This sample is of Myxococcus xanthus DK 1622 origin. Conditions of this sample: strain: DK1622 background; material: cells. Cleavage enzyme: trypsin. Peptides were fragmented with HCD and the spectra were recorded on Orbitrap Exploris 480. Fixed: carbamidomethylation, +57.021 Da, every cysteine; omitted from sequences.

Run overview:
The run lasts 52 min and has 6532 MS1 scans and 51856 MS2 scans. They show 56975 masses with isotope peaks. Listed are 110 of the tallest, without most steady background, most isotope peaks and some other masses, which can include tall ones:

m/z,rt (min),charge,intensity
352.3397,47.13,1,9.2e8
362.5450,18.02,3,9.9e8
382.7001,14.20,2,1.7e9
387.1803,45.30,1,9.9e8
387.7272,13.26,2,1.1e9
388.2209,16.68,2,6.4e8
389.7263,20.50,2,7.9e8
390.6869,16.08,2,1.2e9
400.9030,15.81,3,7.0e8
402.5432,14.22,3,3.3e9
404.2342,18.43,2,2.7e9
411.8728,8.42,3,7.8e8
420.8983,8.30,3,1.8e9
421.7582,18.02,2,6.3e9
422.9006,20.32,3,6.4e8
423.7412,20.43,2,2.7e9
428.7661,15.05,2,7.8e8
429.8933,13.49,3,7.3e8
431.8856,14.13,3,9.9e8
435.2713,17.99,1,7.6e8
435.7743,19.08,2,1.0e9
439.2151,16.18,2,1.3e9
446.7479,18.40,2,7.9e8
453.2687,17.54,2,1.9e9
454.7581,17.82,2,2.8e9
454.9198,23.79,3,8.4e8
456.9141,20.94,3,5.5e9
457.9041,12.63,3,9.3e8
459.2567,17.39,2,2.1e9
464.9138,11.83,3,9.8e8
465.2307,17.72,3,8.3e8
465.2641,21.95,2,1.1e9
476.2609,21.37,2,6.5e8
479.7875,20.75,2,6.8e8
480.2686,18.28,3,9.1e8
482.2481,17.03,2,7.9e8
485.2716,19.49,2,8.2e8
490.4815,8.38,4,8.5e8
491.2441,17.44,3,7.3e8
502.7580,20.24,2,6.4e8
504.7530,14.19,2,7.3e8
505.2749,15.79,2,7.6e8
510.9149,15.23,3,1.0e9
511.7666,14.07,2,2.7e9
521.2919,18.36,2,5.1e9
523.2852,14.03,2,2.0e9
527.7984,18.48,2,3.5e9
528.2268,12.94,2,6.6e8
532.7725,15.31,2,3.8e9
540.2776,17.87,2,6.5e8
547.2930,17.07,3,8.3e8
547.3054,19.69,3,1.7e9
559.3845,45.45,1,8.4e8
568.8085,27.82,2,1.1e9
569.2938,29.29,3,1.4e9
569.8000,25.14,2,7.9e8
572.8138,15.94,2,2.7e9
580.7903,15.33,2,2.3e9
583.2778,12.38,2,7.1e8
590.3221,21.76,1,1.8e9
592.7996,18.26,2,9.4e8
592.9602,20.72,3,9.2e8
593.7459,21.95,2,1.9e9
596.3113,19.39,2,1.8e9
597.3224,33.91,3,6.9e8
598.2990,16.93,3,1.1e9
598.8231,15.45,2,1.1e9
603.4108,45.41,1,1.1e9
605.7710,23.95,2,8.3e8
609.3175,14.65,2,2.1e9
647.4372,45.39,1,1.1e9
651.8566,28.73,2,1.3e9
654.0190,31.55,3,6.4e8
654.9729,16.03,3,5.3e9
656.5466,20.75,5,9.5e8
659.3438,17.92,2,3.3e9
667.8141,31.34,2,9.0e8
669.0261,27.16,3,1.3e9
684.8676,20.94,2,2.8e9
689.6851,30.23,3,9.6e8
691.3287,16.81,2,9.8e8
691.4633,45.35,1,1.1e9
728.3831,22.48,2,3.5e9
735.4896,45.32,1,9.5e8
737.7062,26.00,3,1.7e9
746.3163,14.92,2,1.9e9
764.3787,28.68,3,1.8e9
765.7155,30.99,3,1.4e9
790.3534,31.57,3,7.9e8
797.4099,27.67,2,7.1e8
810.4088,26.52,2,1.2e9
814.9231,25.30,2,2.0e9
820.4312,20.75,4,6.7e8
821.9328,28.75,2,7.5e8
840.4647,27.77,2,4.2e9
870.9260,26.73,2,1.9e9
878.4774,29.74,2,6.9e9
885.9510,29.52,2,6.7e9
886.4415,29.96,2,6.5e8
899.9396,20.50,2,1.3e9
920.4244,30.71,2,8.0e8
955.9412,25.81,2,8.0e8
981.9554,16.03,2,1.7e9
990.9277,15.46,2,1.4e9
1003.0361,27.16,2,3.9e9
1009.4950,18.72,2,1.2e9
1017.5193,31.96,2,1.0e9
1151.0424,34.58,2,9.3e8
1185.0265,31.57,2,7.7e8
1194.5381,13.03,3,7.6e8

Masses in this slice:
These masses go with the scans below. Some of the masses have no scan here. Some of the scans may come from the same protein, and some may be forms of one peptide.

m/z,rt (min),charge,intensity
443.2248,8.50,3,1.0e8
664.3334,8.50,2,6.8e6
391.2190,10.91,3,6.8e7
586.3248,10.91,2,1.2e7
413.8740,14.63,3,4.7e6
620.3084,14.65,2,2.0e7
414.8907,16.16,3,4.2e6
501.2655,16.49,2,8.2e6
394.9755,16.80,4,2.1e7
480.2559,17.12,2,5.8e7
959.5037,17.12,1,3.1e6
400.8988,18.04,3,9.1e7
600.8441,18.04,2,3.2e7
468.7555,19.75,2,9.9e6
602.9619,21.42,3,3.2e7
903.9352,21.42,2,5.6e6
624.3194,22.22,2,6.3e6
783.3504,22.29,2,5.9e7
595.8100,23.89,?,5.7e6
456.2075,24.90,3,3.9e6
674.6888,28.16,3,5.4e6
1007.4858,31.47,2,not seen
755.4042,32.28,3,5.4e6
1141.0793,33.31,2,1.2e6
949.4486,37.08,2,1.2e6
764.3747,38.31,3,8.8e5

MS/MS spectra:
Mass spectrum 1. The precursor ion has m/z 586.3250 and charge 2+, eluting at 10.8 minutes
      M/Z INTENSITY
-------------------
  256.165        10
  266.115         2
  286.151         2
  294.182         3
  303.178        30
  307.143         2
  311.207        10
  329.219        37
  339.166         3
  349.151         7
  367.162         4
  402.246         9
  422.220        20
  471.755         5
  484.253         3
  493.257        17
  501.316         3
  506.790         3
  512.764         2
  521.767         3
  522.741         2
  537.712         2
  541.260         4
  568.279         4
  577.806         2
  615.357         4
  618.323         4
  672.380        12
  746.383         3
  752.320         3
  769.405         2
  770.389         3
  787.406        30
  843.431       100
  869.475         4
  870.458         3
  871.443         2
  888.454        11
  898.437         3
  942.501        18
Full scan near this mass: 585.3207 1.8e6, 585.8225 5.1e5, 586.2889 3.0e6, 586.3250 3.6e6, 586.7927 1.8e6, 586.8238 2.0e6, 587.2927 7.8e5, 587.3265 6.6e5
Proposed sequence: TKVPQSLDQR (firm, 99%)
Marked peaks: y2-NH3 at 286.151 | y2 at 303.178 | b3-H2O at 311.207 | b3 at 329.219 | y7++ at 422.220 | y8++ at 471.755 | int. PQSLD at 541.260 | p-NH3++ at 577.806 | y5 at 618.323 | y6 at 746.383 | y7 at 843.431 | b8 at 869.475 | y8 at 942.501

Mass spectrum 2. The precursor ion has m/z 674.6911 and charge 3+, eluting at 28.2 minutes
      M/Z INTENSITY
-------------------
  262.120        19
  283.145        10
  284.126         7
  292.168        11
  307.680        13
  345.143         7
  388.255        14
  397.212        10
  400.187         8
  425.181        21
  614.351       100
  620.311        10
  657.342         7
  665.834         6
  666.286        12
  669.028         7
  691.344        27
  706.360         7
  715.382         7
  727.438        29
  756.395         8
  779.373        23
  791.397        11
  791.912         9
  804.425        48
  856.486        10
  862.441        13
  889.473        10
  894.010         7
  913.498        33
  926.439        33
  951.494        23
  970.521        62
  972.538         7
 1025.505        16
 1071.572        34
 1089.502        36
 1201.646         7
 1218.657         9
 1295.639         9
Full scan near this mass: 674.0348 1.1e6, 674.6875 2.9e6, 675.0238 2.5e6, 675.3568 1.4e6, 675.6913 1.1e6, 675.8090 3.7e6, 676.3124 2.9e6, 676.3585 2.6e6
Proposed sequence: YKAAADALFTGGELPEGLAK (firm, 99%)
Marked peaks: int. PEG at 284.126 | b2 at 292.168 | y6++ at 307.680 | int. TGGE at 345.143 | y4 at 388.255 | int. GELP at 397.212 | y6 at 614.351 | b6 at 620.311 | b7 at 691.344 | y7 at 727.438 | b8 at 804.425 | y8 at 856.486 | y9 at 913.498 | b9 at 951.494 | y10 at 970.521 | y11 at 1071.572 | y12 at 1218.657 | b13 at 1295.639

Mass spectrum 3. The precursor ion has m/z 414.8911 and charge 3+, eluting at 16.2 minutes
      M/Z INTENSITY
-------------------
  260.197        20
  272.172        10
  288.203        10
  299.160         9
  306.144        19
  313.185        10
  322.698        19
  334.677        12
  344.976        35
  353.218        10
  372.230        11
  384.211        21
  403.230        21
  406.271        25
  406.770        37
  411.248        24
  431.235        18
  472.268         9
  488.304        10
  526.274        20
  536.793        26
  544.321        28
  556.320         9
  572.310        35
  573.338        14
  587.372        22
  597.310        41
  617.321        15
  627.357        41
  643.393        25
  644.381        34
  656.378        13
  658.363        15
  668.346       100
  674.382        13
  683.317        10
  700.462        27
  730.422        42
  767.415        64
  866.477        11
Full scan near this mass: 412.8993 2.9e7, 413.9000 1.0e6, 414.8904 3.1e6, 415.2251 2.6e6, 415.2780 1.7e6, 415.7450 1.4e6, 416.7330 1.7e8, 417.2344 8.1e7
Proposed sequence: AYAAVVAADVHR (firm, 99%)
Marked peaks: y5++ at 299.160 | b3 at 306.144 | y6++ at 334.677 | y7++ at 384.211 | y3 at 411.248 | y4 at 526.274 | y5 at 597.310 | y6 at 668.346 | y7 at 767.415 | y8 at 866.477

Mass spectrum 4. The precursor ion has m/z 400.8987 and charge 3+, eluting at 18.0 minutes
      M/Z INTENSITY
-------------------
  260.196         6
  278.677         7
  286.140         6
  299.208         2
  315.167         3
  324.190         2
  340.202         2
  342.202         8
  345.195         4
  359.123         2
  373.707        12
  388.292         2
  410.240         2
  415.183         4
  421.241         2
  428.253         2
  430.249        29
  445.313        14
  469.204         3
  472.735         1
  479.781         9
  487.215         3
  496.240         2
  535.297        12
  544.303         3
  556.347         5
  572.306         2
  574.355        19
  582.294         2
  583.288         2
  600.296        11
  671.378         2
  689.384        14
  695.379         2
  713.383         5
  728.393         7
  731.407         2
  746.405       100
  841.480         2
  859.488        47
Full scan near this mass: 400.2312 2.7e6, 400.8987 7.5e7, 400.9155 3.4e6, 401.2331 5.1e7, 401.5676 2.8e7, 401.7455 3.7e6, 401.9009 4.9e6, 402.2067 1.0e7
Proposed sequence: LEVLGDEGKLK (firm, 99%)
Marked peaks: y2 at 260.196 | y5-H2O++ at 278.677 | int. LGD at 286.140 | int. GKL at 299.208 | int. EGK at 315.167 | b3-H2O at 324.190 | b3 at 342.202 | y6++ at 345.195 | int. GDEG at 359.123 | y7++ at 373.707 | y3 at 388.292 | int. LGDE at 415.183 | y8-H2O++ at 421.241 | int. EGKL at 428.253 | y8++ at 430.249 | y4 at 445.313 | y9++ at 479.781 | y10-H2O++ at 535.297 | y10++ at 544.303 | y5-H2O at 556.347 | y5 at 574.355 | y6-H2O at 671.378 | y6 at 689.384 | y7-H2O at 728.393 | y7 at 746.405 | y8-H2O at 841.480 | y8 at 859.488

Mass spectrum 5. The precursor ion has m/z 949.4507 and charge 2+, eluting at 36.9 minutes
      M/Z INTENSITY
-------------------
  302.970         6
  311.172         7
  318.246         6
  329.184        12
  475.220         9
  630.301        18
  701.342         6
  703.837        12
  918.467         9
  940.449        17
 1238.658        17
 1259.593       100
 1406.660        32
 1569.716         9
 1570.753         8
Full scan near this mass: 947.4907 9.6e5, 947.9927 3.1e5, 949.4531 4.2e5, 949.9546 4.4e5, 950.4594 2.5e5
Proposed sequence: QSLYFPEDMLEEIQR (good, 90%)
Marked peaks: b3-H2O at 311.172 | b3 at 329.184 | b4-NH3 at 475.220 | y10++ at 630.301 | y11++ at 703.837 | y7 at 918.467 | p-H2O++ at 940.449 | y10 at 1259.593 | y11 at 1406.660 | y12 at 1569.716

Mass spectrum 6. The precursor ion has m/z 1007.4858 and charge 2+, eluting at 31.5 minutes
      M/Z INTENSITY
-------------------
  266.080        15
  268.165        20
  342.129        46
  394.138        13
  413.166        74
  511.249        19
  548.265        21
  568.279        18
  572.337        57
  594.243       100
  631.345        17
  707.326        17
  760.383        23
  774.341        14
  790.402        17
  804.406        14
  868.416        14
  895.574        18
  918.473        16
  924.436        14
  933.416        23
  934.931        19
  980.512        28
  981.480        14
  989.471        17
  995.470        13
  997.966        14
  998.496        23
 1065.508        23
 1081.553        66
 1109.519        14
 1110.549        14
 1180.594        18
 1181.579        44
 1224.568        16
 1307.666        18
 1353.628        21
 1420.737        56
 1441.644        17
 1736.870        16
Proposed sequence: AVVDYLEKYPELPEDAY (good, 85%); alternatively something unlisted (speculative, 15%)
Marked peaks: int. PED at 342.129 | int. PEDA at 413.166 | b5 at 548.265 | y5 at 594.243 | y6 at 707.326 | b7 at 790.402 | y8 at 933.416 | p-H2O++ at 998.496 | b9 at 1081.553 | y10 at 1224.568 | b11 at 1307.666 | y11 at 1353.628 | b12 at 1420.737

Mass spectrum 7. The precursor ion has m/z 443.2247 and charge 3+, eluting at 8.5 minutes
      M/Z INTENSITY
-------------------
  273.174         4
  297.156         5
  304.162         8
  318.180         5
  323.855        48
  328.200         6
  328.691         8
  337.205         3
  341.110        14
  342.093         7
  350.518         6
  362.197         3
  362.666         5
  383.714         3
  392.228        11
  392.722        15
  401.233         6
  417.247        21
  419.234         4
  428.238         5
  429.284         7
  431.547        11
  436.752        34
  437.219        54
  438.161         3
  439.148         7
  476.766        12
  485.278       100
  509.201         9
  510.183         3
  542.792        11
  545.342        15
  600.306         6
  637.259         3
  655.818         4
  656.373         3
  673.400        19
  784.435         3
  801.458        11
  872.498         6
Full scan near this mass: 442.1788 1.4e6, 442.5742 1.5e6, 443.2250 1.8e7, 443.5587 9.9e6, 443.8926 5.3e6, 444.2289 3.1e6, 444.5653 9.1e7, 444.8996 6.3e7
Proposed sequence: QDDPAQQKLER (firm, 99%)
Marked peaks: y4++ at 273.174 | int. PAQ at 297.156 | y2 at 304.162 | y8+++ at 323.855 | y5-H2O++ at 328.200 | y5-NH3++ at 328.691 | y5++ at 337.205 | b3-H2O at 341.110 | b3-NH3 at 342.093 | y9+++ at 362.197 | y6-H2O++ at 392.228 | y6-NH3++ at 392.722 | y6++ at 401.233 | y3 at 417.247 | y7-NH3++ at 428.238 | y7++ at 436.752 | p-H2O+++ at 437.219 | b4-H2O at 438.161 | b4-NH3 at 439.148 | y8-NH3++ at 476.766 | y8++ at 485.278 | b5-H2O at 509.201 | b5-NH3 at 510.183 | y9++ at 542.792 | y4 at 545.342 | y10++ at 600.306 | b6-H2O at 637.259 | y5-NH3 at 656.373 | y5 at 673.400 | y6-NH3 at 784.435 | y6 at 801.458 | y7 at 872.498

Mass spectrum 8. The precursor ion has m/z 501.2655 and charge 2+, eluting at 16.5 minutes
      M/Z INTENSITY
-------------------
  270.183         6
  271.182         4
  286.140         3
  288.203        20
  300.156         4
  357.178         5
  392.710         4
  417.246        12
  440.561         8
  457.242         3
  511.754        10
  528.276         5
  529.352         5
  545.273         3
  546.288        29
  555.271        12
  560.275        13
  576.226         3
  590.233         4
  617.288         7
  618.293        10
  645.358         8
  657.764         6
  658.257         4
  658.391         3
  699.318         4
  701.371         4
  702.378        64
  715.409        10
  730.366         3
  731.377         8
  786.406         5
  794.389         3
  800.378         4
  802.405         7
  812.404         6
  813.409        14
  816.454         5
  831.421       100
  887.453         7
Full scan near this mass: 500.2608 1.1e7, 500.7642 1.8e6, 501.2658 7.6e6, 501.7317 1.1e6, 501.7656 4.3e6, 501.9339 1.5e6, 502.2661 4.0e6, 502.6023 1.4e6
Proposed sequence: AVEGVEELR (firm, 99%)
Marked peaks: int. VEG at 286.140 | y2 at 288.203 | b3 at 300.156 | b4 at 357.178 | y3 at 417.246 | y4-H2O at 528.276 | y4 at 546.288 | y5 at 645.358 | y6 at 702.378 | y7-H2O at 813.409 | y7 at 831.421

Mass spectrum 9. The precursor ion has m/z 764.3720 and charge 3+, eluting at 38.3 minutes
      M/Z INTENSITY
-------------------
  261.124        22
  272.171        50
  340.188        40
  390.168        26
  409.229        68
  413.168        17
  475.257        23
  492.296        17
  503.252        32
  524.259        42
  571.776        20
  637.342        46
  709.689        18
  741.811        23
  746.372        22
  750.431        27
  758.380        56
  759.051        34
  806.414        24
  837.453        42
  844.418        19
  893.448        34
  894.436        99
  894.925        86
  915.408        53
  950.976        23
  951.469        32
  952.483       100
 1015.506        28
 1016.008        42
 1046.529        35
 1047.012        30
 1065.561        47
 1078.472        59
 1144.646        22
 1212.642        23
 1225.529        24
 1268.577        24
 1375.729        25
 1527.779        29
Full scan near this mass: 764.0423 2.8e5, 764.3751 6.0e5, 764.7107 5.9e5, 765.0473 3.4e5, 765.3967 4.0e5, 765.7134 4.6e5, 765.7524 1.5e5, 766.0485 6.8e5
Proposed sequence: YPELPEDAYFLDSLLDHPR picked at isotope +1 (firm, 99%)
Marked peaks: b2 at 261.124 | y2 at 272.171 | int. PEL at 340.188 | b3 at 390.168 | y3 at 409.229 | int. PEDA at 413.168 | a4 at 475.257 | b4 at 503.252 | y4 at 524.259 | y5 at 637.342 | y18+++ at 709.689 | y6 at 750.431 | y7 at 837.453 | y15++ at 894.436 | b8 at 915.408 | y16++ at 950.976 | y8 at 952.483 | y17++ at 1015.506 | y17++ 13C at 1016.008 | y9 at 1065.561 | b9 at 1078.472 | y10 at 1212.642 | b10 at 1225.529

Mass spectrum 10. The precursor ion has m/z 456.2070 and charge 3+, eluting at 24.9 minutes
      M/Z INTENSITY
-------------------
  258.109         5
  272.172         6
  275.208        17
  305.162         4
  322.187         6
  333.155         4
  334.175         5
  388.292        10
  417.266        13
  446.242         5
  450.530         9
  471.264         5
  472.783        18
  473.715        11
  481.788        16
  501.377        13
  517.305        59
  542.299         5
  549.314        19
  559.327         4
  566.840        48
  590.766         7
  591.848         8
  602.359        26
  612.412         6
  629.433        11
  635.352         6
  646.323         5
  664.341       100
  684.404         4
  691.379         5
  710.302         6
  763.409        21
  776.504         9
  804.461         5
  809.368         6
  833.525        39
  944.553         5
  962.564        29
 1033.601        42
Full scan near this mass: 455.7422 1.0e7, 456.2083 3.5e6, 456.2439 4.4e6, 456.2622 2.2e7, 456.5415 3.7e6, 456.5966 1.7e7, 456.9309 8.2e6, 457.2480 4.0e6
Proposed sequence: WSFHVDDEGFK (good, 90%)
Marked peaks: y3-NH3 at 334.175 | p-NH3+++ at 450.530 | y8++ at 473.715 | y10++ at 590.766 | y6 at 710.302 | y7 at 809.368
Another precursor seems to contribute: YAVAEGFQLLKK, 3+, precursor 456.26. Ions: y2 at 275.208 | y3 at 388.292 | y4 at 501.377 | y5 at 629.433 | y6 at 776.504 | y7 at 833.525 | y8 at 962.564 | y9 at 1033.601

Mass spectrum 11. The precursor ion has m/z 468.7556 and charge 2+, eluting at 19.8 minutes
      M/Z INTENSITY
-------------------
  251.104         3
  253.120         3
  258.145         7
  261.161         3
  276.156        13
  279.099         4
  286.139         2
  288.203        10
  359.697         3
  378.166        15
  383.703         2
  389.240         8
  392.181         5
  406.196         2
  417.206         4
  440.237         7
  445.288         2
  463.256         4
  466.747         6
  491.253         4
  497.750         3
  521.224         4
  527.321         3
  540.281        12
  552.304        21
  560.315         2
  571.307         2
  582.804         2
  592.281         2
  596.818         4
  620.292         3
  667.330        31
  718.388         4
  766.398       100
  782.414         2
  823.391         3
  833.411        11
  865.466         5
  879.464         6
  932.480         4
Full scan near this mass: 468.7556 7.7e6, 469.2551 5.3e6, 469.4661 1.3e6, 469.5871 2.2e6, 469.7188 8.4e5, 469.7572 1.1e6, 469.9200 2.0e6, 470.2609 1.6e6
Proposed sequence: AVVDYLEK (firm, 99%)
Marked peaks: int. DY-CO at 251.104 | y2-H2O at 258.145 | y2 at 276.156 | int. DY at 279.099 | int. VDY at 378.166 | y6++ at 383.703 | y3 at 389.240 | int. DYL at 392.181 | int. YLE at 406.196 | int. VDYL at 491.253 | int. DYLE at 521.224 | y4 at 552.304 | y5 at 667.330 | y6 at 766.398 | y7 at 865.466
Another precursor seems to contribute: GGVLFVDSADKAAR, 3+, precursor 469.26. Ions: y4 at 445.288 | y5 at 560.315 | y7 at 718.388 | y8 at 833.411 | y9 at 932.480

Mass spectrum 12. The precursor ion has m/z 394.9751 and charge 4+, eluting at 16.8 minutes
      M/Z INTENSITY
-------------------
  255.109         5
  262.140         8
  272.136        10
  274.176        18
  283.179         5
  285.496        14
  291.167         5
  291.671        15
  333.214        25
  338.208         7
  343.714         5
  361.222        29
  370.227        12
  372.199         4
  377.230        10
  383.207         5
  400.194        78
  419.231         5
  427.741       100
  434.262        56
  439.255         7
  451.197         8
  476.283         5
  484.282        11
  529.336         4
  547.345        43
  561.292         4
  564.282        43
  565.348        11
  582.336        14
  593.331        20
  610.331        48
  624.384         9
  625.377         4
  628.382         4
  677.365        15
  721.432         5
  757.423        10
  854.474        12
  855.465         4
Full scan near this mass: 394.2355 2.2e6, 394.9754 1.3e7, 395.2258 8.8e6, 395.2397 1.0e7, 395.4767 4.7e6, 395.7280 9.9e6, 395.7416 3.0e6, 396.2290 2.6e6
Proposed sequence: no confident match

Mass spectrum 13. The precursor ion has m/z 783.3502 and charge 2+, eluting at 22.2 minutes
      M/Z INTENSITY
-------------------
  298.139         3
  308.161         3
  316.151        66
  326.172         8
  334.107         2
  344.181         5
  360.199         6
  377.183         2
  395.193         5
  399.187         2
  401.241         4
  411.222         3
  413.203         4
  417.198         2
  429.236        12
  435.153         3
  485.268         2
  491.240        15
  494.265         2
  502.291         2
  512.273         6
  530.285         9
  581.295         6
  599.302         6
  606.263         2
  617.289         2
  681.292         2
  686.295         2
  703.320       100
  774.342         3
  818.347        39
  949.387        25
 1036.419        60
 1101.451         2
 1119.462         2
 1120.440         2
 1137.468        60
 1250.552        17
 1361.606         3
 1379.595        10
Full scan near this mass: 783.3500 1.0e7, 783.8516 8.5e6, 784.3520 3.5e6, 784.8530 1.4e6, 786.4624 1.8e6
Proposed sequence: SVELTSMDPDMQGR (firm, 99%)
Marked peaks: b3-H2O at 298.139 | b3 at 316.151 | int. ELT-H2O at 326.172 | int. SMD at 334.107 | int. ELT at 344.181 | y3 at 360.199 | a4 at 401.241 | b4-H2O at 411.222 | b4 at 429.236 | int. TSMD at 435.153 | y4 at 491.240 | a5 at 502.291 | b5-H2O at 512.273 | b5 at 530.285 | b6-H2O at 599.302 | y5 at 606.263 | y12-H2O++ at 681.292 | y6-NH3 at 686.295 | y6 at 703.320 | p-H2O++ at 774.342 | y7 at 818.347 | y8 at 949.387 | y9 at 1036.419 | y10-H2O at 1119.462 | y10-NH3 at 1120.440 | y10 at 1137.468 | y11 at 1250.552 | y12 at 1379.595

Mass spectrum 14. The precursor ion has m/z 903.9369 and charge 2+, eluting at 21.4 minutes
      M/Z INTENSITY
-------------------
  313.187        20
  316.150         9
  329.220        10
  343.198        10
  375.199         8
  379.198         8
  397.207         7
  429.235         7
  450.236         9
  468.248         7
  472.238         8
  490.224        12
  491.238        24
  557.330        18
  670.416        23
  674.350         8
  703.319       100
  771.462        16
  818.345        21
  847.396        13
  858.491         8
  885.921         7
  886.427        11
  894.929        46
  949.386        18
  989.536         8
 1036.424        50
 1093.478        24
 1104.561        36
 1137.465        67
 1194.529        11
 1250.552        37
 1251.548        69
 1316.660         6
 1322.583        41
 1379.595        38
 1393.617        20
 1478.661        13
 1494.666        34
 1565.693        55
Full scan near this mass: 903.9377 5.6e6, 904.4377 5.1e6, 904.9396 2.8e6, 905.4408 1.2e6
Compared with scan 13, this peptide measures about 241.17 Da heavier. Recurring here: that scan's y4, y6, y7, y8, y9, y10, y11 and y12. Moved by the same mass: that scan's b3 to 557.330 (b5 here), b4 to 670.416 (b6 here), b5 to 771.462 (b7 here).
Proposed sequence: LKSVELTSMDPDMQGR (firm, 99%)
Marked peaks: int. SVE at 316.150 | b3 at 329.220 | int. SVEL at 429.235 | y4 at 491.238 | b5 at 557.330 | b6 at 670.416 | y6 at 703.319 | b7 at 771.462 | y7 at 818.345 | y15++ at 847.396 | b8 at 858.491 | p-H2O++ at 894.929 | y8 at 949.386 | b9 at 989.536 | y9 at 1036.424 | b10 at 1104.561 | y10 at 1137.465 | y11 at 1250.552 | y12 at 1379.595 | y13 at 1478.661 | y14 at 1565.693

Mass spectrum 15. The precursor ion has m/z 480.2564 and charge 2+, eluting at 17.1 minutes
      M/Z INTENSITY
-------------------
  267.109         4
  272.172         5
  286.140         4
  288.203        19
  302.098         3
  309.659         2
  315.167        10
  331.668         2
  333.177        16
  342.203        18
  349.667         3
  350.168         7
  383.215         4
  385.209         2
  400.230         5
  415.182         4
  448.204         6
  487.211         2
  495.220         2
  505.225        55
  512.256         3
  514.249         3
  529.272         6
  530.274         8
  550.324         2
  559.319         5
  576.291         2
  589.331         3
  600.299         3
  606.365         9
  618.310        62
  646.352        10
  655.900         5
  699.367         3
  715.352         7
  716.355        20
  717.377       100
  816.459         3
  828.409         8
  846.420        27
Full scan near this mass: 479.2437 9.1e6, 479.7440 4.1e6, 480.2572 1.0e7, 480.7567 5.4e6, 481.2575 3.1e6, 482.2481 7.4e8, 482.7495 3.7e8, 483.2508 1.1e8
Compared with scan 4, this peptide measures about 241.18 Da lighter. The peaks in common include that scan's b3. Shifted by that mass, divided by the ion's charge: that scan's y5 to 333.177 (y3 here), y6 to 448.204 (y4 here), y7 to 505.225 (y5 here), y8 to 618.310 (y6 here), y8++ to 309.659 (y6++ here).
Proposed sequence: LEVLGDEGK (firm, 99%)
Marked peaks: int. LGD at 286.140 | int. GDE at 302.098 | y6++ at 309.659 | y3-H2O at 315.167 | y3 at 333.177 | b3 at 342.203 | int. VLGD at 385.209 | int. LGDE at 415.182 | y4 at 448.204 | y5-H2O at 487.211 | y5 at 505.225 | y6-H2O at 600.299 | y6 at 618.310 | y7-H2O at 699.367 | y7 at 717.377 | y8-H2O at 828.409 | y8 at 846.420

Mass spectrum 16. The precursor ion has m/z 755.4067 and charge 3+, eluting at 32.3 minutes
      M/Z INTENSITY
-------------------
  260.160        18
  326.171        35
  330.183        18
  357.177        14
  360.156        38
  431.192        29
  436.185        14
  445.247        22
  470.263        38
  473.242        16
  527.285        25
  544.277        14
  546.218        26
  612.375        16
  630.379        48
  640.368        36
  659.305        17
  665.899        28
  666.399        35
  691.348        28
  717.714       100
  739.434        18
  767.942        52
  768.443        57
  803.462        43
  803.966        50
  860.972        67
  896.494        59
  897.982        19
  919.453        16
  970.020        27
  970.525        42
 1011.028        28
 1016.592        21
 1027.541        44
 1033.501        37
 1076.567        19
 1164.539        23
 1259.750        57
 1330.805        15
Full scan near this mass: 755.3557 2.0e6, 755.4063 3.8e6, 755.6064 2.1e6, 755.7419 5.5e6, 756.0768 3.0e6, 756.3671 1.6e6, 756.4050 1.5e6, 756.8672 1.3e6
Proposed sequence: LPDFADAGFAPLVQRPVPEPK (firm, 99%)
Marked peaks: b3 at 326.171 | int. PDF at 360.156 | int. PDFA at 431.192 | a4 at 445.247 | y4 at 470.263 | b4 at 473.242 | b5 at 544.277 | int. PDFAD at 546.218 | y11++ at 630.379 | b6 at 659.305 | y12++ at 665.899 | y12++ 13C at 666.399 | y20+++ at 717.714 | y13++ at 739.434 | y14++ at 767.942 | y14++ 13C at 768.443 | y15++ at 803.462 | y15++ 13C at 803.966 | y16++ at 860.972 | y17++ at 896.494 | b17++ at 897.982 | y18++ at 970.020 | y18++ 13C at 970.525 | b19++ at 1011.028 | y19++ at 1027.541 | y11 at 1259.750
Another precursor seems to contribute: ISFMNDIAALCEK, 2+, precursor 756.36. Ions: y3 at 436.185 | y6 at 691.348 | y8 at 919.453 | y9 at 1033.501 | y10 at 1164.539

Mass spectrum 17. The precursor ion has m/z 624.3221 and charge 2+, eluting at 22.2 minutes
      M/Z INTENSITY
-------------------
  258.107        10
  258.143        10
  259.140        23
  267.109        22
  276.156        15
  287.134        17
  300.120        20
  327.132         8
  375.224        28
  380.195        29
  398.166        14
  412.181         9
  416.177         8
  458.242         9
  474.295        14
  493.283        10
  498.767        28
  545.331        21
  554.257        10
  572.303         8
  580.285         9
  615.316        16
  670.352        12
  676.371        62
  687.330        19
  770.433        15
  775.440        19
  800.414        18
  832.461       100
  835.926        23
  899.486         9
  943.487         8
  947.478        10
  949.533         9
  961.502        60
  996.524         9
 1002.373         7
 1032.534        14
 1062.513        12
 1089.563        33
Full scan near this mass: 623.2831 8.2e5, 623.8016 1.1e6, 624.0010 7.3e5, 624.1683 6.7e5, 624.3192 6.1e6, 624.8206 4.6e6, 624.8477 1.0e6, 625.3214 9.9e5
Proposed sequence: GTGAEGVMAVVEK (good, 90%)
Marked peaks: int. GAE at 258.107 | y2-H2O at 258.143 | a4 at 259.140 | y2 at 276.156 | b4 at 287.134 | y3 at 375.224 | b5-H2O at 398.166 | b5 at 416.177 | y4 at 474.295 | y5 at 545.331 | b7-H2O at 554.257 | p-H2O++ at 615.316 | y6 at 676.371 | y7 at 775.440 | y8 at 832.461 | y9-H2O at 943.487 | y9 at 961.502 | y10 at 1032.534 | y11 at 1089.563
Another precursor seems to contribute: SPDFLDADAAPK, 2+, precursor 623.80. Ions: b3 at 300.120 | y6 at 572.303 | y7 at 687.330 | y8 at 800.414 | y9 at 947.478 | y10 at 1062.513

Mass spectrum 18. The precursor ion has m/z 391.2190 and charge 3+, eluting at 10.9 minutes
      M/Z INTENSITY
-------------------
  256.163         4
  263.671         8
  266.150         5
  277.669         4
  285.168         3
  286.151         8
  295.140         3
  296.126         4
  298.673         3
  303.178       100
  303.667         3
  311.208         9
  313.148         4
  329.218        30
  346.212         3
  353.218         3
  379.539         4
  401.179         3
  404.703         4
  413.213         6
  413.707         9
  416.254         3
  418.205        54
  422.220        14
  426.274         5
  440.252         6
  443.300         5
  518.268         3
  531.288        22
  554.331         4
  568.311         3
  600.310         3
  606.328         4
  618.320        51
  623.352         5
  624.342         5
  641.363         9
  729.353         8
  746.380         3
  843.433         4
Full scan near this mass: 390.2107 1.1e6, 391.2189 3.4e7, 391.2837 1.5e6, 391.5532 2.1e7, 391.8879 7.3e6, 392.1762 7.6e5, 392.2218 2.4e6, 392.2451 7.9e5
The same neutral mass as scan 1, at another charge and at about the same time. The peaks in common include that scan's b3, y2, y5, y6, y7 and y7++.
Proposed sequence: TKVPQSLDQR (firm, 99%)
Marked peaks: y4++ at 266.150 | b5++ at 277.669 | y2-H2O at 285.168 | y2-NH3 at 286.151 | y2 at 303.178 | b3-H2O at 311.208 | b3 at 329.218 | y3-NH3 at 401.179 | y7-H2O++ at 413.213 | y7-NH3++ at 413.707 | y3 at 418.205 | y7++ at 422.220 | b4 at 426.274 | y4 at 531.288 | b5 at 554.331 | y5-H2O at 600.310 | y5 at 618.320 | b6-H2O at 623.352 | b6-NH3 at 624.342 | b6 at 641.363 | y6-NH3 at 729.353 | y6 at 746.380 | y7 at 843.433

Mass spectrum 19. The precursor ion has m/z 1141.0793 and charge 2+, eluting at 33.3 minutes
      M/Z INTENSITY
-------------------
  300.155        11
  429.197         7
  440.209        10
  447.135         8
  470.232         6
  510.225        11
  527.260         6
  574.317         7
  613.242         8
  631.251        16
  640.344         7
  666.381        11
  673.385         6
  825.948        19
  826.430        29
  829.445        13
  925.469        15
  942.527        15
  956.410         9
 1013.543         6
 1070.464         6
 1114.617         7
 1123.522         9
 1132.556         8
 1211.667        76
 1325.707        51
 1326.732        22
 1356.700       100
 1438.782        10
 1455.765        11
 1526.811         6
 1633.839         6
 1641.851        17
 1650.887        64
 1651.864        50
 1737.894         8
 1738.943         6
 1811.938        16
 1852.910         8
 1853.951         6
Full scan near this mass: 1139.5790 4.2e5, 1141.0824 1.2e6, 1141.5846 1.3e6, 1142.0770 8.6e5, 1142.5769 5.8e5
Proposed sequence: NAAAAAGIDAVPGEDLATVLAQDK (good, 90%)
Marked peaks: b6 at 470.232 | b7-NH3 at 510.225 | b7 at 527.260 | y5 at 574.317 | b8 at 640.344 | y6 at 673.385 | b11 at 925.469 | p-NH3++ at 1132.556 | y13 at 1356.700 | y14 at 1455.765 | y15 at 1526.811 | y16 at 1641.851 | y17-NH3 at 1737.894 | y18 at 1811.938
Another precursor seems to contribute: ALDENSPDINPTALYTYAAIK, 2+, precursor 1140.57. Ions: b3 at 300.155 | b4 at 429.197 | y6 at 666.381 | y7 at 829.445 | y8 at 942.527 | y10 at 1114.617 | y11 at 1211.667 | y12 at 1325.707

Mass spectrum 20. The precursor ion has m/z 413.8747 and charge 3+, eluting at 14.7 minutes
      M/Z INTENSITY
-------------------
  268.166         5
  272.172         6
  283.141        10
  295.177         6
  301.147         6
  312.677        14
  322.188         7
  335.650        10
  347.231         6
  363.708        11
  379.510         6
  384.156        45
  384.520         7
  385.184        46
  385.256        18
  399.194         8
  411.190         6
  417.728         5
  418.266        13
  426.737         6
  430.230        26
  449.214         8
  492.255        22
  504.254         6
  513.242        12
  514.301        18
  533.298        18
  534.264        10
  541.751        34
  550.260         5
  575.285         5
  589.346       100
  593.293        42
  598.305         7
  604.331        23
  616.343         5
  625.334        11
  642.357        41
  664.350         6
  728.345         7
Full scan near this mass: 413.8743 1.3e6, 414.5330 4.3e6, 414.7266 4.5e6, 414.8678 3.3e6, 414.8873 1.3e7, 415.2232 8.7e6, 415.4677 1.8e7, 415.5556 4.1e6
Proposed sequence: YDRYQIPER (good, 90%)
Marked peaks: y5-H2O++ at 312.677 | y4 at 514.301 | y5-NH3 at 625.334 | y5 at 642.357

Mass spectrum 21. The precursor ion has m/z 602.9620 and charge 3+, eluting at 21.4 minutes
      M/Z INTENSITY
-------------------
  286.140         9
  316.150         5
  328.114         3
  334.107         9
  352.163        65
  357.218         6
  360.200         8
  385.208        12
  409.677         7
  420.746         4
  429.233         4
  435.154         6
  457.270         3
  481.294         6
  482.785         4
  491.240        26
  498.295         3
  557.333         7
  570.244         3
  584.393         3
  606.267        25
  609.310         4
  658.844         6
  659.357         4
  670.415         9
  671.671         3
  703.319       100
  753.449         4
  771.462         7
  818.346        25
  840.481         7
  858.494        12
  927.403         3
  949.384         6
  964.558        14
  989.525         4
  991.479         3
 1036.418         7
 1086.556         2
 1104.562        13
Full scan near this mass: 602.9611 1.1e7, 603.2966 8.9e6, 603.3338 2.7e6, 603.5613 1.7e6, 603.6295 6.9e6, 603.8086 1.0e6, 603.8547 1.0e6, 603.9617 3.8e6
The same neutral mass as scan 14, at another charge and at about the same time. Shared peaks include scan 14's b8, b9, b10, y4, y6, y7, y8 and y9.
Proposed sequence: LKSVELTSMDPDMQGR (firm, 99%)
Marked peaks: int. SVE at 316.150 | int. DPD at 328.114 | int. SMD at 334.107 | y6++ at 352.163 | y3 at 360.200 | y7++ at 409.677 | b8-H2O++ at 420.746 | int. SVEL at 429.233 | int. TSMD at 435.154 | y4 at 491.240 | b5 at 557.333 | y5 at 606.267 | b6 at 670.415 | y6 at 703.319 | b7-H2O at 753.449 | b7 at 771.462 | y7 at 818.346 | b8-H2O at 840.481 | b8 at 858.494 | y8 at 949.384 | b9 at 989.525 | y9 at 1036.418 | b10-H2O at 1086.556 | b10 at 1104.562

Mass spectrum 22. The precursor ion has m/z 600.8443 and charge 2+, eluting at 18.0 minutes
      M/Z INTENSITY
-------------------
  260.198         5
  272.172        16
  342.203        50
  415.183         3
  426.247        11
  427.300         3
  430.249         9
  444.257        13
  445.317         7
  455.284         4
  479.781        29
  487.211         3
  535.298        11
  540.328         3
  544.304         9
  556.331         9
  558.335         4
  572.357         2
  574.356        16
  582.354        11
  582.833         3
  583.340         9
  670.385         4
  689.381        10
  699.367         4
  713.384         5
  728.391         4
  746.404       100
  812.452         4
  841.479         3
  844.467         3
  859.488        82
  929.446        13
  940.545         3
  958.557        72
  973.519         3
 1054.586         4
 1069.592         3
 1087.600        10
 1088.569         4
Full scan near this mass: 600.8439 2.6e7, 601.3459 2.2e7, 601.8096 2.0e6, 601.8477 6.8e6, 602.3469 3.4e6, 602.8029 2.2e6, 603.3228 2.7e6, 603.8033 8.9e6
The same neutral mass as scan 4, in a different charge state and at about the same time. Shared peaks include scan 4's y4, y5, y6, y7, y8, y8++, y9++ and y10++.
Proposed sequence: LEVLGDEGKLK (firm, 99%)
Marked peaks: y2 at 260.198 | b3 at 342.203 | int. LGDE at 415.183 | y4-H2O at 427.300 | y8++ at 430.249 | y4 at 445.317 | b4 at 455.284 | y9++ at 479.781 | y10-H2O++ at 535.298 | y10++ at 544.304 | y5 at 574.356 | y6 at 689.381 | y7-H2O at 728.391 | y7 at 746.404 | y8-H2O at 841.479 | y8 at 859.488 | y9-H2O at 940.545 | y9 at 958.557 | b10 at 1054.586 | y10-H2O at 1069.592 | y10 at 1087.600

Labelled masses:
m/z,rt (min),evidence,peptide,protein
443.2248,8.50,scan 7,QDDPAQQKLER,Uncharacterized protein (Q1DEB5)
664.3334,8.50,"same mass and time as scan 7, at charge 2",QDDPAQQKLER,Uncharacterized protein (Q1DEB5)
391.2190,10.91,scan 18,TKVPQSLDQR,Uncharacterized protein (Q1DEB5)
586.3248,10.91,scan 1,TKVPQSLDQR,Uncharacterized protein (Q1DEB5)
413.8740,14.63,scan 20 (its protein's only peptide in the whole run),YDRYQIPER,TonB dependent receptor (Q1D3P6) (rests on one peptide)
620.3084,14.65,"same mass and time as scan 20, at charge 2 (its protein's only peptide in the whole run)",YDRYQIPER,TonB dependent receptor (Q1D3P6) (rests on one peptide)
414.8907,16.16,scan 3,AYAAVVAADVHR,Imelysin-like domain-containing protein (Q1D2E3)
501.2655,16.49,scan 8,AVEGVEELR,adenosine deaminase (Q1D7Y5)
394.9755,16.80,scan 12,unknown,-
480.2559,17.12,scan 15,LEVLGDEGK,Uncharacterized protein (Q1DEB5)
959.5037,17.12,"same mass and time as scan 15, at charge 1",LEVLGDEGK,Uncharacterized protein (Q1DEB5)
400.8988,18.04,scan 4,LEVLGDEGKLK,Uncharacterized protein (Q1DEB5)
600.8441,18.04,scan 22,LEVLGDEGKLK,Uncharacterized protein (Q1DEB5)
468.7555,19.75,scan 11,AVVDYLEK,Uncharacterized protein (Q1DEB5)
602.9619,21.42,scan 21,LKSVELTSMDPDMQGR,Uncharacterized protein (Q1DEB5)
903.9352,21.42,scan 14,LKSVELTSMDPDMQGR,Uncharacterized protein (Q1DEB5)
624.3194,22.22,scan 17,GTGAEGVMAVVEK,adenosine deaminase (Q1D7Y5)
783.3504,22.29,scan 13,SVELTSMDPDMQGR,Uncharacterized protein (Q1DEB5)
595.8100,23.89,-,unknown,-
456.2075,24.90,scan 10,WSFHVDDEGFK,Uncharacterized protein (Q1D6R9)
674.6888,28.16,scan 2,YKAAADALFTGGELPEGLAK,Uncharacterized protein (Q1DEB5)
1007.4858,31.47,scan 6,AVVDYLEKYPELPEDAY,Uncharacterized protein (Q1DEB5)
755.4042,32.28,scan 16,LPDFADAGFAPLVQRPVPEPK,Uncharacterized protein (Q1D6R9)
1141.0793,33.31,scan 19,NAAAAAGIDAVPGEDLATVLAQDK,Imelysin-like domain-containing protein (Q1D2E3)
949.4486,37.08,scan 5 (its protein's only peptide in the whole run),QSLYFPEDMLEEIQR,TIGR04563 family protein (Q1D488) (rests on one peptide)
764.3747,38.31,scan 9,YPELPEDAYFLDSLLDHPR picked at isotope +1,Uncharacterized protein (Q1DEB5)

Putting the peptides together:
- Scans 1, 2, 4, 6, 7, 9, 11, 13, 14, 15, 18, 21 and 22: 10 peptides of Uncharacterized protein (MXAN_0742, Q1DEB5). These scans cover residues 37-47, 54-73, 103-129 and 140-176 of its 186 residues.
- Scans 3 and 19: 2 peptides of Imelysin-like domain-containing protein (MXAN_5025, Q1D2E3). These scans cover residues 237-248 and 377-400 of its 438 residues.
- Scans 8 and 17: 2 peptides of adenosine deaminase (MXAN_3029, Q1D7Y5). These scans cover residues 210-222 and 263-271 of its 331 residues.
- Scans 10 and 16: 2 peptides of Uncharacterized protein (MXAN_3457, Q1D6R9). These scans cover residues 148-168 and 198-208 of its 208 residues.